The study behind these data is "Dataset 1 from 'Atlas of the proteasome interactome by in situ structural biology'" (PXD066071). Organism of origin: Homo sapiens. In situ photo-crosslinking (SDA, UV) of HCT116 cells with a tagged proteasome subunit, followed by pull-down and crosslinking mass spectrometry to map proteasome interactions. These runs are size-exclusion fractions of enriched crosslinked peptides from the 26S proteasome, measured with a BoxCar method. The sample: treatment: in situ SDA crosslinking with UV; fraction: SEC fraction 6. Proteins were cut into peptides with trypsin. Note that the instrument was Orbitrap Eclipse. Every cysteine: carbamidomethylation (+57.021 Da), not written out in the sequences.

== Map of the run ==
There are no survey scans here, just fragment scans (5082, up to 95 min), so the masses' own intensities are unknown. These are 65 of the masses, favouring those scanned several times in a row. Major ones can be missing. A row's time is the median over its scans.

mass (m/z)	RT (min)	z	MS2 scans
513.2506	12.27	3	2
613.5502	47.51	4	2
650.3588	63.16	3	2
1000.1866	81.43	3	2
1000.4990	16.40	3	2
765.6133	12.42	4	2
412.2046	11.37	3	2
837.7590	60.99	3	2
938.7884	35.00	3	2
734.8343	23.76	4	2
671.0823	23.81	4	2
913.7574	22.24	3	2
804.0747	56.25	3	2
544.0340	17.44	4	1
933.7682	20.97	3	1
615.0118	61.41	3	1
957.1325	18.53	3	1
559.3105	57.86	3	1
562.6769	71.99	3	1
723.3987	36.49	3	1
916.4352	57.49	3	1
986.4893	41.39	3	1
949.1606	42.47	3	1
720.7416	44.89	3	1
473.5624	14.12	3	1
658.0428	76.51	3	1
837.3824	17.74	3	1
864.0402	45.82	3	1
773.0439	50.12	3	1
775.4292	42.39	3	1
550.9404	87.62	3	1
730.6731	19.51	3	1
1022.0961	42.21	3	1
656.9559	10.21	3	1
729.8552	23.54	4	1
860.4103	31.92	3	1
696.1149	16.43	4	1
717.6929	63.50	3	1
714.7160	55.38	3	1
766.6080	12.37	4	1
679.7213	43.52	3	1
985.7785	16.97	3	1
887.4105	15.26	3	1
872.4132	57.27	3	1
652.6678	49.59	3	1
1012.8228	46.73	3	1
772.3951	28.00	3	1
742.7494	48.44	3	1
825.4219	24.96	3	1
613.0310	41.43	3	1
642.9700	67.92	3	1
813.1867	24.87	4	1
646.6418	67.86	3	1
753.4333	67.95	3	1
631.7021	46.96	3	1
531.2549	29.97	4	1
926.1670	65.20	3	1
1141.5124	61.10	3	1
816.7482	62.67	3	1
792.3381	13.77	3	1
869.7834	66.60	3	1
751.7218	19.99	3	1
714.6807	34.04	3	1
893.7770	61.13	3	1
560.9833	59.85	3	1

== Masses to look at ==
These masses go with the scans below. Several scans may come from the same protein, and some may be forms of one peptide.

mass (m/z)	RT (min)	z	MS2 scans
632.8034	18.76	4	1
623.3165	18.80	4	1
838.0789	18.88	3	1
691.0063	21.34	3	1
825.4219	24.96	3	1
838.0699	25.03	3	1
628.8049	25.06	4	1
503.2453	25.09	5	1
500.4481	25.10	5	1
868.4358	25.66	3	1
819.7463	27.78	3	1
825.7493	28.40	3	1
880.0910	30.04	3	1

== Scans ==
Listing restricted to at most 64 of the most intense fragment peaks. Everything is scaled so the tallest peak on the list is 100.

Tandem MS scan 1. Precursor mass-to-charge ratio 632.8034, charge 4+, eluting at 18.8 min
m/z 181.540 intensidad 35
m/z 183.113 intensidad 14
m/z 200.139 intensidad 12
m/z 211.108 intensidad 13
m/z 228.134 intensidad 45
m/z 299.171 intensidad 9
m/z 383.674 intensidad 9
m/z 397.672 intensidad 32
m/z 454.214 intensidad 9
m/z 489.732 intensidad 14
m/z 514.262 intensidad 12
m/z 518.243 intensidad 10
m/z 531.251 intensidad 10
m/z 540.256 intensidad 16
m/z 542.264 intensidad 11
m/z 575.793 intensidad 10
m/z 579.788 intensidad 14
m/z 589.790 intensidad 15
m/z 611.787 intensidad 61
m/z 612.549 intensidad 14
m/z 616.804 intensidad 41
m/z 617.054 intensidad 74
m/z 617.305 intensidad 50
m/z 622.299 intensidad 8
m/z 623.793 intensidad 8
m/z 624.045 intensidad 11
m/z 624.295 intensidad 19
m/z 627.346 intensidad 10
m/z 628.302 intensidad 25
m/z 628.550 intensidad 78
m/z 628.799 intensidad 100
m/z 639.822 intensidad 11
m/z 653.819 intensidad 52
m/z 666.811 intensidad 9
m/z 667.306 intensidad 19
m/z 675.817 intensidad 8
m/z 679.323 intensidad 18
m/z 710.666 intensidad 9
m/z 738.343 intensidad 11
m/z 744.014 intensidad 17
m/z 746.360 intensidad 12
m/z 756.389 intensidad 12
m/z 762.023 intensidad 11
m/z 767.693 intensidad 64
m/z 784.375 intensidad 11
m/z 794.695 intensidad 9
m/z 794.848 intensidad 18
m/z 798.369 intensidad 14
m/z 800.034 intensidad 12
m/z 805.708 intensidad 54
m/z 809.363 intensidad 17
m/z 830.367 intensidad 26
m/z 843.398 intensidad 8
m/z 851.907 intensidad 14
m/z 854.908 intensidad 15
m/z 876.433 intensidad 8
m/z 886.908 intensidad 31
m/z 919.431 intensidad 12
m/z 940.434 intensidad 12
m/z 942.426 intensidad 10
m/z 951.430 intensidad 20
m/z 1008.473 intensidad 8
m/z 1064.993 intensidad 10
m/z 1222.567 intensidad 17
Best candidate: no confident match

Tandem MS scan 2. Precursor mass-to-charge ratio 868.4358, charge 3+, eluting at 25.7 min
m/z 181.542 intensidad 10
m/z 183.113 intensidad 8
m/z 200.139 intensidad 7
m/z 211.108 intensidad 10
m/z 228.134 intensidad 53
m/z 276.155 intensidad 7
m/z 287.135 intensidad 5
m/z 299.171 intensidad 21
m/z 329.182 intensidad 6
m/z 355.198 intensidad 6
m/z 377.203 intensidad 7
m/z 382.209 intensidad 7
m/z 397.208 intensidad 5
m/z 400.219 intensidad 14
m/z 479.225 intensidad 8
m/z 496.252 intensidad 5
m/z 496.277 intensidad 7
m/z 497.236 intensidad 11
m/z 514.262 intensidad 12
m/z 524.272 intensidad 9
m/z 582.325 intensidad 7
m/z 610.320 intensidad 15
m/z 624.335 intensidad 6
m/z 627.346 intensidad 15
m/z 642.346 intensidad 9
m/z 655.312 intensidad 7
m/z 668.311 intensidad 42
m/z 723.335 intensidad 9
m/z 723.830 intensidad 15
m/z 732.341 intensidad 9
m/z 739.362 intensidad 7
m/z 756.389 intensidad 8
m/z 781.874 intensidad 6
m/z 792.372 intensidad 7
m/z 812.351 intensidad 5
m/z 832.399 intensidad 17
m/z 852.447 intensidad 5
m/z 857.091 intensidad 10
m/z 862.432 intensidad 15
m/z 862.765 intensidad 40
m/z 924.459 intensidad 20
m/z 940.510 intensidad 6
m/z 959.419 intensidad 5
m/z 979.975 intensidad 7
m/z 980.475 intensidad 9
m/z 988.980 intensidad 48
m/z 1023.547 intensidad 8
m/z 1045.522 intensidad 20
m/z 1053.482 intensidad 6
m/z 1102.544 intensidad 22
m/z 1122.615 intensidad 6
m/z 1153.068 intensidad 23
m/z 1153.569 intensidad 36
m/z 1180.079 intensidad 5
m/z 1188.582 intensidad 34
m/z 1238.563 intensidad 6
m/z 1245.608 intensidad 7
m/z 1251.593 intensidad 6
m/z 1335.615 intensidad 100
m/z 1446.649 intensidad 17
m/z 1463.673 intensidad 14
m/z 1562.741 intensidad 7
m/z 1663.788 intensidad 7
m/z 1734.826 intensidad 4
Best candidate: LNATNIELATVQPGQNFHMFTKE
Est. probability: 99%
Other candidates: nothing close
Fragment ions:
- y2, 276.155
- y3, 377.203
- y4, 524.272
- y5, 655.312
- y6, 792.372
- y8, 1053.482
- y10, 1238.563
- y11, 1335.615
- y11++, 668.311
- y12, 1463.673
- y12++, 732.341
- y13, 1562.741
- y13++, 781.874
- y14, 1663.788
- y14++, 832.399
- y15, 1734.826
- y16++, 924.459
- y17++, 988.980
- y18++, 1045.522
- y19++, 1102.544
- y20++, 1153.068
- y21++, 1188.582
- y22++, 1245.608
- b2, 228.134
- b3, 299.171
- b4, 400.219
- b5, 514.262
- b6, 627.346
- b7, 756.389
- b9, 940.510
- y12-NH3, 1446.649
- y12-H2O++, 723.335
- y12-NH3++, 723.830
- y17-H2O++, 979.975
- y17-NH3++, 980.475
- y21-NH3++, 1180.079
- b2-NH3, 211.108
- b4-H2O, 382.209
- b5-H2O, 496.252
- b5-NH3, 497.236
- b6-NH3, 610.320
- b7-NH3, 739.362
- b8-NH3, 852.447
- b10-H2O, 1023.547
- b11-H2O, 1122.615
- a2, 200.139
- prec-H2O+++, 862.432
- prec-NH3+++, 862.765
- int. NAT, 287.135
- int. TNI, 329.182
- y20++ isotope, 1153.569

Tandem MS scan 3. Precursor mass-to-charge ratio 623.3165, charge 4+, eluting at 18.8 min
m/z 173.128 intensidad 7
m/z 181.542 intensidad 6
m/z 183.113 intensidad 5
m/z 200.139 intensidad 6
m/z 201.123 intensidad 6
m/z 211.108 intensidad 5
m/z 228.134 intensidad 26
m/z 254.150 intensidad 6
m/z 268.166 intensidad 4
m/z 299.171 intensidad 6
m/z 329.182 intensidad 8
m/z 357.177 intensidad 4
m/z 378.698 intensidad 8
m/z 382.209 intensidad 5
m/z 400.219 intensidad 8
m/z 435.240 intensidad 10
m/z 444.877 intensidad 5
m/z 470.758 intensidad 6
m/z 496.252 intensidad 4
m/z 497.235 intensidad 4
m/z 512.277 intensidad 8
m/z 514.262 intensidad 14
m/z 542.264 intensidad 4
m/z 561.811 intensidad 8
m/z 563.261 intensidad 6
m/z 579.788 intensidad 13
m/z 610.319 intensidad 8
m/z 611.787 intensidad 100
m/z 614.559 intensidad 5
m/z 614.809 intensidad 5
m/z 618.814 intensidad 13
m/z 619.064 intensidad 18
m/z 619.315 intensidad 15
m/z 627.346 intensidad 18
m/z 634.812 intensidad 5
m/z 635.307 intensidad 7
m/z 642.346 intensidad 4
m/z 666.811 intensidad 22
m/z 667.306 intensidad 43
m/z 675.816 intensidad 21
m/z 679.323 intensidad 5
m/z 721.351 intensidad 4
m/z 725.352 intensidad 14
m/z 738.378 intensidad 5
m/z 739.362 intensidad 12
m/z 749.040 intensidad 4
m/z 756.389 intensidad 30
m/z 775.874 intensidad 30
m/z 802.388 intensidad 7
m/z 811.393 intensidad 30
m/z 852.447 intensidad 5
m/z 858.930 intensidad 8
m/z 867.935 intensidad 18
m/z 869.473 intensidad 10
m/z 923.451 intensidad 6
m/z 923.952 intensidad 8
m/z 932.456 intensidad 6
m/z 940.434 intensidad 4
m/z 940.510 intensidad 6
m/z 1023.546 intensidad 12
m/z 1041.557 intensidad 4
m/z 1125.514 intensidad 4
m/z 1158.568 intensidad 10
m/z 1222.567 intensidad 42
Relative to scan 2, this peptide measures about 113.05 Da lighter. Shared peaks include scan 2's b2, b3, b4, b5, b6, b7 and b9. Shifted by that mass: scan 2's y5 to 542.264 (y4 here), y6 to 679.323 (y5 here), y8 to 940.434 (y7 here), y10 to 1125.514 (y9 here), y11 to 1222.567 (y10 here).
Best candidate: LNATNIELATVQPGQNFHM[Oxidation]FTK
Est. probability: 99%
Other candidates: nothing close
Fragment ions:
- y4, 542.264
- y5, 679.323
- y7, 940.434
- y9, 1125.514
- y9++, 563.261
- y10, 1222.567
- y10++, 611.787
- y11++, 675.816
- y12++, 725.352
- y13++, 775.874
- y14++, 811.393
- y15++, 867.935
- y16++, 932.456
- b2, 228.134
- b3, 299.171
- b4, 400.219
- b5, 514.262
- b6, 627.346
- b7, 756.389
- b8, 869.473
- b9, 940.510
- b10, 1041.557
- y10-CH4SO, 1158.568
- y10-CH4SO++, 579.788
- y11-H2O++, 666.811
- y11-NH3++, 667.306
- y14-H2O++, 802.388
- y15-H2O++, 858.930
- y16-H2O++, 923.451
- b2-NH3, 211.108
- b4-H2O, 382.209
- b5-H2O, 496.252
- b5-NH3, 497.235
- b6-NH3, 610.319
- b7-H2O, 738.378
- b7-NH3, 739.362
- b8-NH3, 852.447
- b10-H2O, 1023.546
- a2, 200.139
- prec-H2O++++, 618.814
- prec-NH3++++, 619.064
- int. TV-CO, 173.128
- int. TV-H2O, 183.113
- int. TV, 201.123
- int. TNI, 329.182
- int. NIE, 357.177
- prec-NH3++++ isotope, 619.315
- y16-H2O++ isotope, 923.952

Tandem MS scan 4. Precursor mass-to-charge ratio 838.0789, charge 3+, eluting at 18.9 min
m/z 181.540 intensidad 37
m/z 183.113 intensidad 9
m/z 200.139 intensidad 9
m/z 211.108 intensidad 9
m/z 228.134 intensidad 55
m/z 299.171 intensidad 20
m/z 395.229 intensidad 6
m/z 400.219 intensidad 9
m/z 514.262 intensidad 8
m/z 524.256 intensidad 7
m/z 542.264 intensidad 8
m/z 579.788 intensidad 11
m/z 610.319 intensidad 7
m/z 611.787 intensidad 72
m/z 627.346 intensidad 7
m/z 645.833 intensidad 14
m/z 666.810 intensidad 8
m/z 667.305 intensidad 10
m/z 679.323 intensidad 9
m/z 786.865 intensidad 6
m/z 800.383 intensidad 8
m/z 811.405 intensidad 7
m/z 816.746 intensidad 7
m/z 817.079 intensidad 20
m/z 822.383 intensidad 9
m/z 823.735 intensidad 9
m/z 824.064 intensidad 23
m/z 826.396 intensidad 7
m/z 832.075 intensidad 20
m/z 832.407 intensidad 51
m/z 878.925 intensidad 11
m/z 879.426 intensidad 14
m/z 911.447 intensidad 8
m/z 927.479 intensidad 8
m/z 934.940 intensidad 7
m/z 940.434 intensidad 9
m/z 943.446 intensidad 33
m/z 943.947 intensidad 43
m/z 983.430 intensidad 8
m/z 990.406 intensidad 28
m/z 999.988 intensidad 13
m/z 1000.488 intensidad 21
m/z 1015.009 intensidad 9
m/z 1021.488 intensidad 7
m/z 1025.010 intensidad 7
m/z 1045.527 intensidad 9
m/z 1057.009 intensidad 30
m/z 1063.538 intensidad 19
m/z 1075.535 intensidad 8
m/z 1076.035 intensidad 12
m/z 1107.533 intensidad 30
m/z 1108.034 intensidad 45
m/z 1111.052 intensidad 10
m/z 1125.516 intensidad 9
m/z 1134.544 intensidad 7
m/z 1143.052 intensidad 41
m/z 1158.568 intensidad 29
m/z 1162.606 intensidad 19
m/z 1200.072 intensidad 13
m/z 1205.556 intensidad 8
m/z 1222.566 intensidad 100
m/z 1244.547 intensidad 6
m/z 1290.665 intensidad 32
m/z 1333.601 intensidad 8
Best candidate: no peptide assigned

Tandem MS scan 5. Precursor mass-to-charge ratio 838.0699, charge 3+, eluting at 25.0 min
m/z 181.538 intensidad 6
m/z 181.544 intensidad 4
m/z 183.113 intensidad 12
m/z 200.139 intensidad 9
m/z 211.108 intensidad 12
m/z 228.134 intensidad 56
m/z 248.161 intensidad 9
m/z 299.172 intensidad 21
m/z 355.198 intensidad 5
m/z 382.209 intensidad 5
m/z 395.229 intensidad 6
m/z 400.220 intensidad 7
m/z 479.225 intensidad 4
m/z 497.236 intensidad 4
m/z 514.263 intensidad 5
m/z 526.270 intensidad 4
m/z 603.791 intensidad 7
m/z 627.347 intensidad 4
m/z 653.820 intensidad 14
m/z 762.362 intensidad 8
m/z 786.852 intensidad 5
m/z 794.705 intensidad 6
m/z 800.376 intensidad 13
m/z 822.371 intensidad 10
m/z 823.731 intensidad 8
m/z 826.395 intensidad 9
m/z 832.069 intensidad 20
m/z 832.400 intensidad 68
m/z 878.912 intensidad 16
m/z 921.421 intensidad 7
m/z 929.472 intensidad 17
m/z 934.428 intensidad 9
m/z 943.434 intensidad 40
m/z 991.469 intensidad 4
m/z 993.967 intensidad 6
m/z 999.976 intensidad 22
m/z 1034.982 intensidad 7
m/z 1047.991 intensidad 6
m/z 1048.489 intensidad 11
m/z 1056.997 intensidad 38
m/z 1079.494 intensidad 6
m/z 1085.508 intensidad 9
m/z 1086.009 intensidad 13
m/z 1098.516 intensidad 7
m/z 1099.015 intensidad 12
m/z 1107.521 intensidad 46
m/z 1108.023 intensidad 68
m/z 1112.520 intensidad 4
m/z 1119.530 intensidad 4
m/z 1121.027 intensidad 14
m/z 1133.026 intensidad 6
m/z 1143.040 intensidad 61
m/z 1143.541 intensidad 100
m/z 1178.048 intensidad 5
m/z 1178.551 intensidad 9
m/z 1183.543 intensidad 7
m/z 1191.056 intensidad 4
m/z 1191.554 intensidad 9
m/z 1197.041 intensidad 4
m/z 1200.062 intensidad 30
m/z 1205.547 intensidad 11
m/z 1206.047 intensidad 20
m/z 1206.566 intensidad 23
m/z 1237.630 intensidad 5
Best candidate: unidentified

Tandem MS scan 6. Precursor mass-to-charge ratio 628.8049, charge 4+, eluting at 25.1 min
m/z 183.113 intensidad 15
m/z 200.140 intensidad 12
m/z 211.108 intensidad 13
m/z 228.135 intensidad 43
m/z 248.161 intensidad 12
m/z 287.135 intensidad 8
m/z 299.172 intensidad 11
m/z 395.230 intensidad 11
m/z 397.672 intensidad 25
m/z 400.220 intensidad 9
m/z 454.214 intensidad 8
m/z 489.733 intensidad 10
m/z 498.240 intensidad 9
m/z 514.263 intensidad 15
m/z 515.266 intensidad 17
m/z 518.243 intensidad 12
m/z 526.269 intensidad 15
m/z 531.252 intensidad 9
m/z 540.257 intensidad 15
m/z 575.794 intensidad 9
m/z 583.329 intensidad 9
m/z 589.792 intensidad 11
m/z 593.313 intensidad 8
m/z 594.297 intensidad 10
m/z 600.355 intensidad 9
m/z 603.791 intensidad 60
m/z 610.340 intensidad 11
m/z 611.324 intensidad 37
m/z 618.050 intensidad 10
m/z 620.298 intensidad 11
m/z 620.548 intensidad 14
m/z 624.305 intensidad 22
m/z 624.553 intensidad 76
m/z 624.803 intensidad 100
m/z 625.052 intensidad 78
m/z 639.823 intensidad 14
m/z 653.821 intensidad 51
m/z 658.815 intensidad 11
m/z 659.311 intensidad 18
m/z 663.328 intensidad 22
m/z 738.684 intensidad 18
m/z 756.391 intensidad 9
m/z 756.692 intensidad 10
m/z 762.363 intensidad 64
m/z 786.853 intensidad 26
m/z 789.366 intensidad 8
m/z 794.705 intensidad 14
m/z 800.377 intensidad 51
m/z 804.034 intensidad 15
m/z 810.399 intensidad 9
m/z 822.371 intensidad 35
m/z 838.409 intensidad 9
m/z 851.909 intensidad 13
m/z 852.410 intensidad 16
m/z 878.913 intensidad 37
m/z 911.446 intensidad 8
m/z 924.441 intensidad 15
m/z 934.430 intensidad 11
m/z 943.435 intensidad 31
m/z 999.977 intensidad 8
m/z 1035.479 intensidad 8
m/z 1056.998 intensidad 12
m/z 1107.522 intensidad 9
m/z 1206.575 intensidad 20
Best candidate: unassigned

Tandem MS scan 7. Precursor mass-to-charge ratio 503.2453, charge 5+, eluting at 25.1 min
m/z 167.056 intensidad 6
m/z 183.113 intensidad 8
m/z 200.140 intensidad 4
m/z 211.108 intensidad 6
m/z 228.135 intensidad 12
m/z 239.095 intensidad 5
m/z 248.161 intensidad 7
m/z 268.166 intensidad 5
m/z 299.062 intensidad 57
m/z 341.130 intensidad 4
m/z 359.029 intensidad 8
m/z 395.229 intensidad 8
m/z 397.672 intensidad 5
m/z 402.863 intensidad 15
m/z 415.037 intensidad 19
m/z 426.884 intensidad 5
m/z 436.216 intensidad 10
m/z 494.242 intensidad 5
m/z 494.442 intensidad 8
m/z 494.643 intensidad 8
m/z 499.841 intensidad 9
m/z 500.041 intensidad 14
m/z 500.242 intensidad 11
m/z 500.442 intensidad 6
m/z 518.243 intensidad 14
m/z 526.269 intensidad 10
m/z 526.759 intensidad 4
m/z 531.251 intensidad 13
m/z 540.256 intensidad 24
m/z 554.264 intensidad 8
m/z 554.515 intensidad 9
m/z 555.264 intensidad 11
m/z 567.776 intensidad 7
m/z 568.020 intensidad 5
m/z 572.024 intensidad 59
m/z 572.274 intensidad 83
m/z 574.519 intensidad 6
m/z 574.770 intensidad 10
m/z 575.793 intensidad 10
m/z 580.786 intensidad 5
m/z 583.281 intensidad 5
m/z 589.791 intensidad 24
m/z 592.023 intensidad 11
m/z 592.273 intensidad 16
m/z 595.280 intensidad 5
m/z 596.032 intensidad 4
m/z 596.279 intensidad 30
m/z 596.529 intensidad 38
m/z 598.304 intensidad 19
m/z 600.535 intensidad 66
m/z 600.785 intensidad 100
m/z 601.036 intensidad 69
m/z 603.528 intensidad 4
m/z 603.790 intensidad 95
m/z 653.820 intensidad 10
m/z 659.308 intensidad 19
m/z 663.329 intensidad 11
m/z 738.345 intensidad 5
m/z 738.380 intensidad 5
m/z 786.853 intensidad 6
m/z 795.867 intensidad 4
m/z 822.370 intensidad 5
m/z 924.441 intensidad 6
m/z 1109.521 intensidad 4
Best candidate: no reliable match

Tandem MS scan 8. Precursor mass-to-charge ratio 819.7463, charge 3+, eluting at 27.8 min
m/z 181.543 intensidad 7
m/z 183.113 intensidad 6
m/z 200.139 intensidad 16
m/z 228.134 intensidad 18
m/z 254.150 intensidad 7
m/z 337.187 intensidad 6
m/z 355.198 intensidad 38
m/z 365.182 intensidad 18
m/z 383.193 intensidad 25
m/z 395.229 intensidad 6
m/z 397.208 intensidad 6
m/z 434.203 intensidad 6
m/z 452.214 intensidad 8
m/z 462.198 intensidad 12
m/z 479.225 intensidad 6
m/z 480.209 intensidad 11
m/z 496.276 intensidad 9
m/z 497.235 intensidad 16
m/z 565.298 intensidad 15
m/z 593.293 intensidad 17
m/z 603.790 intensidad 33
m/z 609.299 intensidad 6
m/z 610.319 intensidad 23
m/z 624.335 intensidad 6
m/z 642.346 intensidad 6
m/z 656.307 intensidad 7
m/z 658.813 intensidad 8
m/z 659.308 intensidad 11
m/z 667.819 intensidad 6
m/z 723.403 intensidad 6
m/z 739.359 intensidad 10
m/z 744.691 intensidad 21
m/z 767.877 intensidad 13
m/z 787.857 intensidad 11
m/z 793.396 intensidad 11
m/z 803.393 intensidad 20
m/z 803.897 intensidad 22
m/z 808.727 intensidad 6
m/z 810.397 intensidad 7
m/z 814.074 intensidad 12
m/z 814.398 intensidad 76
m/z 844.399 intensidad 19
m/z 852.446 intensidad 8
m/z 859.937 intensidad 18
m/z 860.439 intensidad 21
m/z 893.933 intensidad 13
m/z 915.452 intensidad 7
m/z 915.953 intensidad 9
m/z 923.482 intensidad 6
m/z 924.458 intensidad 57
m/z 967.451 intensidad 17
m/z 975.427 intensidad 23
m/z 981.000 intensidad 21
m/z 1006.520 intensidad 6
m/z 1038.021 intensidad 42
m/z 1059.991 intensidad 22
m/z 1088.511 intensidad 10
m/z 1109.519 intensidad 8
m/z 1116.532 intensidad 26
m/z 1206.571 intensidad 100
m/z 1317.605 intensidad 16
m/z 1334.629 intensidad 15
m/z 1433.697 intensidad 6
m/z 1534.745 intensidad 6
Best candidate: none found

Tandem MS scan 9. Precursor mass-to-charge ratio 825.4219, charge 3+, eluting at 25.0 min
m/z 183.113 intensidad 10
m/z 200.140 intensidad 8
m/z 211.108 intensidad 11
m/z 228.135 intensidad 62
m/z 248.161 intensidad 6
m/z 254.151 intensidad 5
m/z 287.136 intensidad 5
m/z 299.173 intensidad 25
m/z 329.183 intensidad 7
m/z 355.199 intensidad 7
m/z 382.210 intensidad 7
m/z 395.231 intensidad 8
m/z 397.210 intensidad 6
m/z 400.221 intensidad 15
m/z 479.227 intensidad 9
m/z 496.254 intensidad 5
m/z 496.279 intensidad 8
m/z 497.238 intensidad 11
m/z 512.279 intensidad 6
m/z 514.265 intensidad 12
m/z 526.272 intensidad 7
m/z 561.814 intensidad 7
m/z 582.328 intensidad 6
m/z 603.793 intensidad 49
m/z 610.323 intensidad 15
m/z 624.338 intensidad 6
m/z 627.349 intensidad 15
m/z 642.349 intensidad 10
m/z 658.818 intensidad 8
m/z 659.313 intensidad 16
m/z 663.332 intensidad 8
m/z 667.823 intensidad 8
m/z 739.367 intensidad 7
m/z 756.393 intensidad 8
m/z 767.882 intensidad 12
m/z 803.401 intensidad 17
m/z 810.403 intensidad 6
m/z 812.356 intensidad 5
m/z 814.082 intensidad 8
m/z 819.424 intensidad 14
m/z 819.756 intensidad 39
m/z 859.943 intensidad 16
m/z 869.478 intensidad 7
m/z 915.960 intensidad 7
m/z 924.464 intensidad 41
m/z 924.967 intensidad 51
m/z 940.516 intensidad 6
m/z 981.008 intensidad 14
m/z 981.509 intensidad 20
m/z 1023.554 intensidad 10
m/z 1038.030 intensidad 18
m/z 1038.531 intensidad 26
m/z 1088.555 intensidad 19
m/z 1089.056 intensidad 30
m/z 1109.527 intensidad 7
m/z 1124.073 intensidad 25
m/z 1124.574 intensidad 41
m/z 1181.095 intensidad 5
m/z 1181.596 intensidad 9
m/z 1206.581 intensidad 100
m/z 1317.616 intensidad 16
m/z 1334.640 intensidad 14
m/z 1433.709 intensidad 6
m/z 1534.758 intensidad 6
Compared with scan 3, this peptide measures about 15.99 Da lighter. Shared peaks include scan 3's b2, b3, b4, b5, b6, b7, b8 and b9. Moved by the same mass, divided by the ion's charge: that scan's y4 to 526.272, y5 to 663.332, y9 to 1109.527, y10 to 1206.581, y10++ to 603.793.
Best candidate: LNATNIELATVQPGQNFHMFTK
Est. probability: 99%
Other candidates: nothing close
Fragment ions:
- y2, 248.161
- y3, 395.231
- y4, 526.272
- y5, 663.332
- y6, 810.403
- y9, 1109.527
- y10, 1206.581
- y10++, 603.793
- y11, 1334.640
- y11++, 667.823
- y12, 1433.709
- y13, 1534.758
- y13++, 767.882
- y14++, 803.401
- y15++, 859.943
- y16++, 924.464
- y17++, 981.008
- y18++, 1038.030
- y19++, 1088.555
- y20++, 1124.073
- y21++, 1181.095
- b2, 228.135
- b3, 299.173
- b4, 400.221
- b5, 514.265
- b6, 627.349
- b7, 756.393
- b8, 869.478
- b9, 940.516
- y11-NH3, 1317.616
- y11-H2O++, 658.818
- y11-NH3++, 659.313
- y16-NH3++, 915.960
- b2-NH3, 211.108
- b4-H2O, 382.210
- b5-H2O, 496.254
- b5-NH3, 497.238
- b6-NH3, 610.323
- b7-NH3, 739.367
- b10-H2O, 1023.554
- a2, 200.140
- prec-H2O+++, 819.424
- prec-NH3+++, 819.756
- int. NAT, 287.136
- int. TNI, 329.183
- y16++ isotope, 924.967
- y17++ isotope, 981.509
- y18++ isotope, 1038.531
- y19++ isotope, 1089.056
- y20++ isotope, 1124.574
- y21++ isotope, 1181.596

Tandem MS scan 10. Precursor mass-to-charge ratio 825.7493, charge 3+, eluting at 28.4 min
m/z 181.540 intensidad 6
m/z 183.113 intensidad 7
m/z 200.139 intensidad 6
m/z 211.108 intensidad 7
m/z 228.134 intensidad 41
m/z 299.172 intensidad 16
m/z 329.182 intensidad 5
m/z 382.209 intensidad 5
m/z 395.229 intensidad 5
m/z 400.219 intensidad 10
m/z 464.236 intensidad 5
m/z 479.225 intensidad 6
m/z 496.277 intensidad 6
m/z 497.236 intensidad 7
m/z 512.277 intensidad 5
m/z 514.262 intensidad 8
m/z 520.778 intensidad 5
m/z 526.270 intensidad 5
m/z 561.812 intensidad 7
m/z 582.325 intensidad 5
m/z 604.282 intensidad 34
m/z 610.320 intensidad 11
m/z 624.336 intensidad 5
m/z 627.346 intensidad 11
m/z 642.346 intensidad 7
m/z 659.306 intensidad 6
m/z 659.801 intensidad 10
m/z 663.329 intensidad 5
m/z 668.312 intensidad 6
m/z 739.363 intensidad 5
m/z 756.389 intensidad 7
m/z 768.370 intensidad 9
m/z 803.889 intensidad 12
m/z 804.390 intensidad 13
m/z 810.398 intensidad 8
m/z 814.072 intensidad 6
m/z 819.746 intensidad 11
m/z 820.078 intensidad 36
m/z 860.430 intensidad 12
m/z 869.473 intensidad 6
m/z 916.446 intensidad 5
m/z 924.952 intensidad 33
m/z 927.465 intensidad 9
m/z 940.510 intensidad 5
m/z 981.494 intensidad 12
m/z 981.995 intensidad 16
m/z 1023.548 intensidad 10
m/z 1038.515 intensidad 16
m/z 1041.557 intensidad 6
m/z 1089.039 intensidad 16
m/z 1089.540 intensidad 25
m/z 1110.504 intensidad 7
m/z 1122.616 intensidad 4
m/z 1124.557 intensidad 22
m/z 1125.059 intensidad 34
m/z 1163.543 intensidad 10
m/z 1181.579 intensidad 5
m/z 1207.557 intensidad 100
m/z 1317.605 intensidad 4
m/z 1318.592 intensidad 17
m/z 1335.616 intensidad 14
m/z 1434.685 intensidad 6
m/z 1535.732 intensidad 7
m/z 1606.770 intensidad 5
Against scan 9, this peptide measures about 0.98 Da heavier. Recurring here: scan 9's b6, b7, b8, b9, y3, y4, y5 and y6. Moved by the same mass, divided by the ion's charge: scan 9's y9 to 1110.504, y10 to 1207.557, y10++ to 604.282, y11 to 1335.616, y11++ to 668.312.
Best candidate: LNATNIELATVQPGQN[Deamidated]FHMFTK
Est. probability: 70%
Other candidates: LNATNIELATVQPGQ[Deamidated]NFHMFTK (confidence 25%)
Fragment ions under the best match:
- y3, 395.229
- y4, 526.270
- y5, 663.329
- y6, 810.398
- y9, 1110.504
- y10, 1207.557
- y10++, 604.282
- y11, 1335.616
- y11++, 668.312
- y12, 1434.685
- y13, 1535.732
- y13++, 768.370
- y14, 1606.770
- y14++, 803.889
- y15++, 860.430
- y16++, 924.952
- y17++, 981.494
- y18++, 1038.515
- y19++, 1089.039
- y20++, 1124.557
- y21++, 1181.579
- b2, 228.134
- b3, 299.172
- b4, 400.219
- b5, 514.262
- b6, 627.346
- b7, 756.389
- b8, 869.473
- b9, 940.510
- b10, 1041.557
- y11-H2O, 1317.605
- y11-NH3, 1318.592
- y11-H2O++, 659.306
- y11-NH3++, 659.801
- y16-NH3++, 916.446
- b2-NH3, 211.108
- b4-H2O, 382.209
- b5-NH3, 497.236
- b6-NH3, 610.320
- b7-NH3, 739.363
- b10-H2O, 1023.548
- b11-H2O, 1122.616
- a2, 200.139
- prec-H2O+++, 819.746
- prec-NH3+++, 820.078
- int. TNI, 329.182
- y14++ isotope, 804.390
- y17++ isotope, 981.995
- y19++ isotope, 1089.540
- y20++ isotope, 1125.059

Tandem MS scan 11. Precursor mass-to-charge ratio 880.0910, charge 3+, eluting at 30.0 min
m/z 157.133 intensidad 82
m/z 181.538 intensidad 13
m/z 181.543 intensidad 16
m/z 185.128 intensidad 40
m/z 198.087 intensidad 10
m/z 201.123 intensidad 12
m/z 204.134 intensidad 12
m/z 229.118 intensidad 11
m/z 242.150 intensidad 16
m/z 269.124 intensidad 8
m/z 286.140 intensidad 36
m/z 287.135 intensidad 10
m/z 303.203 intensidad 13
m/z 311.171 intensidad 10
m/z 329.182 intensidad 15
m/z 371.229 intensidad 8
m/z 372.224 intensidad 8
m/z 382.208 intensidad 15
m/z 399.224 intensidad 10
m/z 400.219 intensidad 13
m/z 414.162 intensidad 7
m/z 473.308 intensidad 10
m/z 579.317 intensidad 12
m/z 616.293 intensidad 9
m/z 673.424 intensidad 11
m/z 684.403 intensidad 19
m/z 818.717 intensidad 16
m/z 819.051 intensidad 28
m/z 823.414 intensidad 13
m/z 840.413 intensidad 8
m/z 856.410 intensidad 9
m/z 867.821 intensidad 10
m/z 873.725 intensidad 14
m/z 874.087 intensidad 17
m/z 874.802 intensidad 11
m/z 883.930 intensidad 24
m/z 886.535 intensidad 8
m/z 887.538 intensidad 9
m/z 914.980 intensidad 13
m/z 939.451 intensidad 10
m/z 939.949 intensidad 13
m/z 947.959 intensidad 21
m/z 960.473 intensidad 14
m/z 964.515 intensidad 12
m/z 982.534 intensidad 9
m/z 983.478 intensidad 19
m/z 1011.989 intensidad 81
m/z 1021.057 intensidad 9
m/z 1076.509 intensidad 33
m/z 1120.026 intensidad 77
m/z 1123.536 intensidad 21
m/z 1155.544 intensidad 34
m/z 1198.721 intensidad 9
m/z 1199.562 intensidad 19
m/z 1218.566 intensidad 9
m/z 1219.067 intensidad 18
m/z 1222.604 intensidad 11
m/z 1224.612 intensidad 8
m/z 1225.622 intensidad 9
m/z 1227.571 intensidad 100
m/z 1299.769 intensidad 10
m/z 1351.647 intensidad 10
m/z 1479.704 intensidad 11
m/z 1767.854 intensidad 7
Best candidate: AIGSASEGAQSSLQEVYHK[Succinyl]SM[Oxidation]TLK
Est. probability: 65%
Other candidates: AIGSASEGAQSSLQEVYHKSM[Oxidation]TLK[Succinyl] (confidence 20%)
Fragment ions under the best match:
- y6, 823.414
- y7, 960.473
- y8, 1123.536
- y9, 1222.604
- y10, 1351.647
- y11, 1479.704
- y13++, 840.413
- y14++, 883.930
- y15++, 947.959
- y16++, 983.478
- y17++, 1011.989
- y18++, 1076.509
- y19++, 1120.026
- y20++, 1155.544
- y22++, 1227.571
- y22+++, 818.717
- y23+++, 856.410
- b2, 185.128
- b3, 242.150
- b4, 329.182
- b5, 400.219
- b7, 616.293
- y15-NH3++, 939.451
- y22-H2O++, 1218.566
- y22-NH3++, 1219.067
- b4-H2O, 311.171
- b5-H2O, 382.208
- a2, 157.133
- a5, 372.224
- prec-H2O+++, 874.087
- int. SL, 201.123
- int. EV, 229.118
- int. AQS-H2O, 269.124
- int. AQS, 287.135
- y22+++ isotope, 819.051
- y15-NH3++ isotope, 939.949

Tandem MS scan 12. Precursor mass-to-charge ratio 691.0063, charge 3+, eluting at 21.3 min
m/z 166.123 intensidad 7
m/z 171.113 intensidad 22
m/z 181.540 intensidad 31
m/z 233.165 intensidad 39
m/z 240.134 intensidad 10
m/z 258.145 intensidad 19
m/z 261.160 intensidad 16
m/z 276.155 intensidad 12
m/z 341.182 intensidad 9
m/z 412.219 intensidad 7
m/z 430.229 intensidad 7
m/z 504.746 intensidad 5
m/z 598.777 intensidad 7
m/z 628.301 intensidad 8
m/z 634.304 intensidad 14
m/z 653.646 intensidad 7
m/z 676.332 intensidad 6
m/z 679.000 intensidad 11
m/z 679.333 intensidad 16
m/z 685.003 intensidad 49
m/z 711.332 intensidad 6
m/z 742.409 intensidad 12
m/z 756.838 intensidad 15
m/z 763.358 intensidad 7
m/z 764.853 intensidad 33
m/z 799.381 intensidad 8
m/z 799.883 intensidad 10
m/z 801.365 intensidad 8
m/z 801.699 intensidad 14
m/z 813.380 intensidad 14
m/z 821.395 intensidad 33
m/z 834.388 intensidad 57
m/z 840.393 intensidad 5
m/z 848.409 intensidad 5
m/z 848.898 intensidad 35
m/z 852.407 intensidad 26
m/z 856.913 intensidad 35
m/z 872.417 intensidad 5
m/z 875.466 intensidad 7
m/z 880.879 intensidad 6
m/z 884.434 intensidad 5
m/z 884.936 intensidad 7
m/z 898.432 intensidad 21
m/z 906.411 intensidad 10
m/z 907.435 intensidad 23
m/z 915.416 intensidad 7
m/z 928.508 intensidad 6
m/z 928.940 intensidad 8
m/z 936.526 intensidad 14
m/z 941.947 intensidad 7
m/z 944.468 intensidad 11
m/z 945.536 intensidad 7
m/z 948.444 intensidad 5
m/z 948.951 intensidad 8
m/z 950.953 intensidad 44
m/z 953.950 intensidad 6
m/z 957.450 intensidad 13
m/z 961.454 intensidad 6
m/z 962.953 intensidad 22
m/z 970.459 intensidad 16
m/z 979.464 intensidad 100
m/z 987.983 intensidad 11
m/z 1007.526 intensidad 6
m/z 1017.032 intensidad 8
Best candidate: LGSTAIGIQTSEGVCLAVEK with a calcium ion in place of two protons (+37.947 Da) (unlocalised)
Est. probability: 40%
Other candidates: nothing close
Fragment ions:
- y2, 276.155
- y8, 875.466
- y14++, 764.853
- y15++, 821.395
- y16++, 856.913
- y17++, 907.435
- y18++, 950.953
- y18+++, 634.304
- y19++, 979.464
- b2, 171.113
- b3, 258.145
- b5, 430.229
- y17-H2O++, 898.432
- y18-H2O++, 941.947
- y19-H2O++, 970.459
- b3-H2O, 240.134
- b4-H2O, 341.182
- b5-H2O, 412.219
- prec-H2O+++, 685.003

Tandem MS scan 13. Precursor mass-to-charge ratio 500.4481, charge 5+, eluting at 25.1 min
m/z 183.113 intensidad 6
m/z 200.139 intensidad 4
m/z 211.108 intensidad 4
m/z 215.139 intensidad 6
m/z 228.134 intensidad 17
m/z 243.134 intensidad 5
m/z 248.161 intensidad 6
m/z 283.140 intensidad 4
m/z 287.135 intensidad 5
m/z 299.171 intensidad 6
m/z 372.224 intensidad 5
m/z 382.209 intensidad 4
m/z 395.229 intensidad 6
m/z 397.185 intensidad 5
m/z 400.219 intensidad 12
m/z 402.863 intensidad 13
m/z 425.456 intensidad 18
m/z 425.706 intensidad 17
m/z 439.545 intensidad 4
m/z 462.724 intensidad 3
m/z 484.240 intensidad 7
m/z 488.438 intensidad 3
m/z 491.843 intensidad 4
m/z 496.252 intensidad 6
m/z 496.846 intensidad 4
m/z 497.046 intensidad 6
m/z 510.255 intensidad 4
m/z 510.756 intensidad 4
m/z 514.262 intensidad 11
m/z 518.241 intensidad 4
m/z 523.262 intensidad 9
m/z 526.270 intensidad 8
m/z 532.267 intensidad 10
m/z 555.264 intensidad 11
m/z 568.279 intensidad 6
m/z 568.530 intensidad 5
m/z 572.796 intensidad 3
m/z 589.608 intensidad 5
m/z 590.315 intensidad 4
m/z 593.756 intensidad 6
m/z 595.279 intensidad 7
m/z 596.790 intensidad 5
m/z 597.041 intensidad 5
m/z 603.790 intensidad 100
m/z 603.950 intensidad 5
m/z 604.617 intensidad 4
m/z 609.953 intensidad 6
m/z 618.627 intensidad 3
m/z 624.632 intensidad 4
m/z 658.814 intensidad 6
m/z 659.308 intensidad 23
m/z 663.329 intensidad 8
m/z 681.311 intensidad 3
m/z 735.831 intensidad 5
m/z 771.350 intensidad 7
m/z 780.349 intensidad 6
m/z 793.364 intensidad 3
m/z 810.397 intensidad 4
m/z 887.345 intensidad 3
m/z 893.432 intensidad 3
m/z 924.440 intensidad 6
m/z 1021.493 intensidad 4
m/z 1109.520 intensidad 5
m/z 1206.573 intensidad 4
Against scan 9, the neutral mass is about 23.96 Da heavier. The peaks in common include scan 9's y2, y3, y4, y5, y6, y9, y10 and y10++. Moved by the same mass: scan 9's b7 to 780.349, b8 to 893.432.
Best candidate: LNATNIELATVQPGQNFHMFTK with an aluminium ion in place of three protons (+23.958 Da) (unlocalised)
Est. probability: 90%
Other candidates: nothing close
Fragment ions:
- y2, 248.161
- y3, 395.229
- y4, 526.270
- y5, 663.329
- y6, 810.397
- y7, 924.440
- y7++, 462.724
- y9, 1109.520
- y9++, 555.264
- y10, 1206.573
- y10++, 603.790
- y10+++, 402.863
- y16+++, 624.632
- b2, 228.134
- b3, 299.171
- b4, 400.219
- b5, 514.262
- b7, 780.349
- b8, 893.432
- y6-NH3, 793.364
- y6-NH3++, 397.185
- y8-NH3++, 518.241
- y10-NH3++, 595.279
- y11-H2O++, 658.814
- y11-NH3++, 659.308
- b2-NH3, 211.108
- b4-H2O, 382.209
- b5-H2O, 496.252
- a2, 200.139
- a4, 372.224
- prec-H2O^5, 496.846
- prec-NH3^5, 497.046
- int. QPG, 283.140
- int. NAT, 287.135
- int. PGQNFH, 681.311

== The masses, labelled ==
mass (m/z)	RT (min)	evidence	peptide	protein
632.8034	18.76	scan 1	unknown	-
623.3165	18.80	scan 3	LNATNIELATVQPGQNFHM[Oxidation]FTK	PSMA5
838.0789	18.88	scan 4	unknown	-
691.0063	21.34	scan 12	LGSTAIGIQTSEGVCLAVEK + a calcium ion in place of two protons (+37.947 Da) (site open) (only a guess)	PSMA5, if the peptide is right
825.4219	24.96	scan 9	LNATNIELATVQPGQNFHMFTK	PSMA5
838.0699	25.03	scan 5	unknown	-
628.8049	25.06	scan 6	unknown	-
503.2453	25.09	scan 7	unknown	-
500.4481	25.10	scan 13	LNATNIELATVQPGQNFHMFTK plus an aluminium ion in place of three protons (+23.958 Da), site not determined	PSMA5
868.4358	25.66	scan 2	LNATNIELATVQPGQNFHMFTKE	PSMA5
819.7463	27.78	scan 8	unknown	-
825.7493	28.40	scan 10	LNATNIELATVQPGQN[Deamidated]FHMFTK (site uncertain)	PSMA5
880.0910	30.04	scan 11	AIGSASEGAQSSLQEVYHK[Succinyl]SM[Oxidation]TLK (site uncertain)	PSMA5

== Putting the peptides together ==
- Scans 2, 3, 9, 10, 11 and 13: 3 peptides of Proteasome subunit alpha type-5 (PSMA5, P28066). These scans cover residues 169-192 and 210-232 of its 241 residues. Scan 12 may belong here too.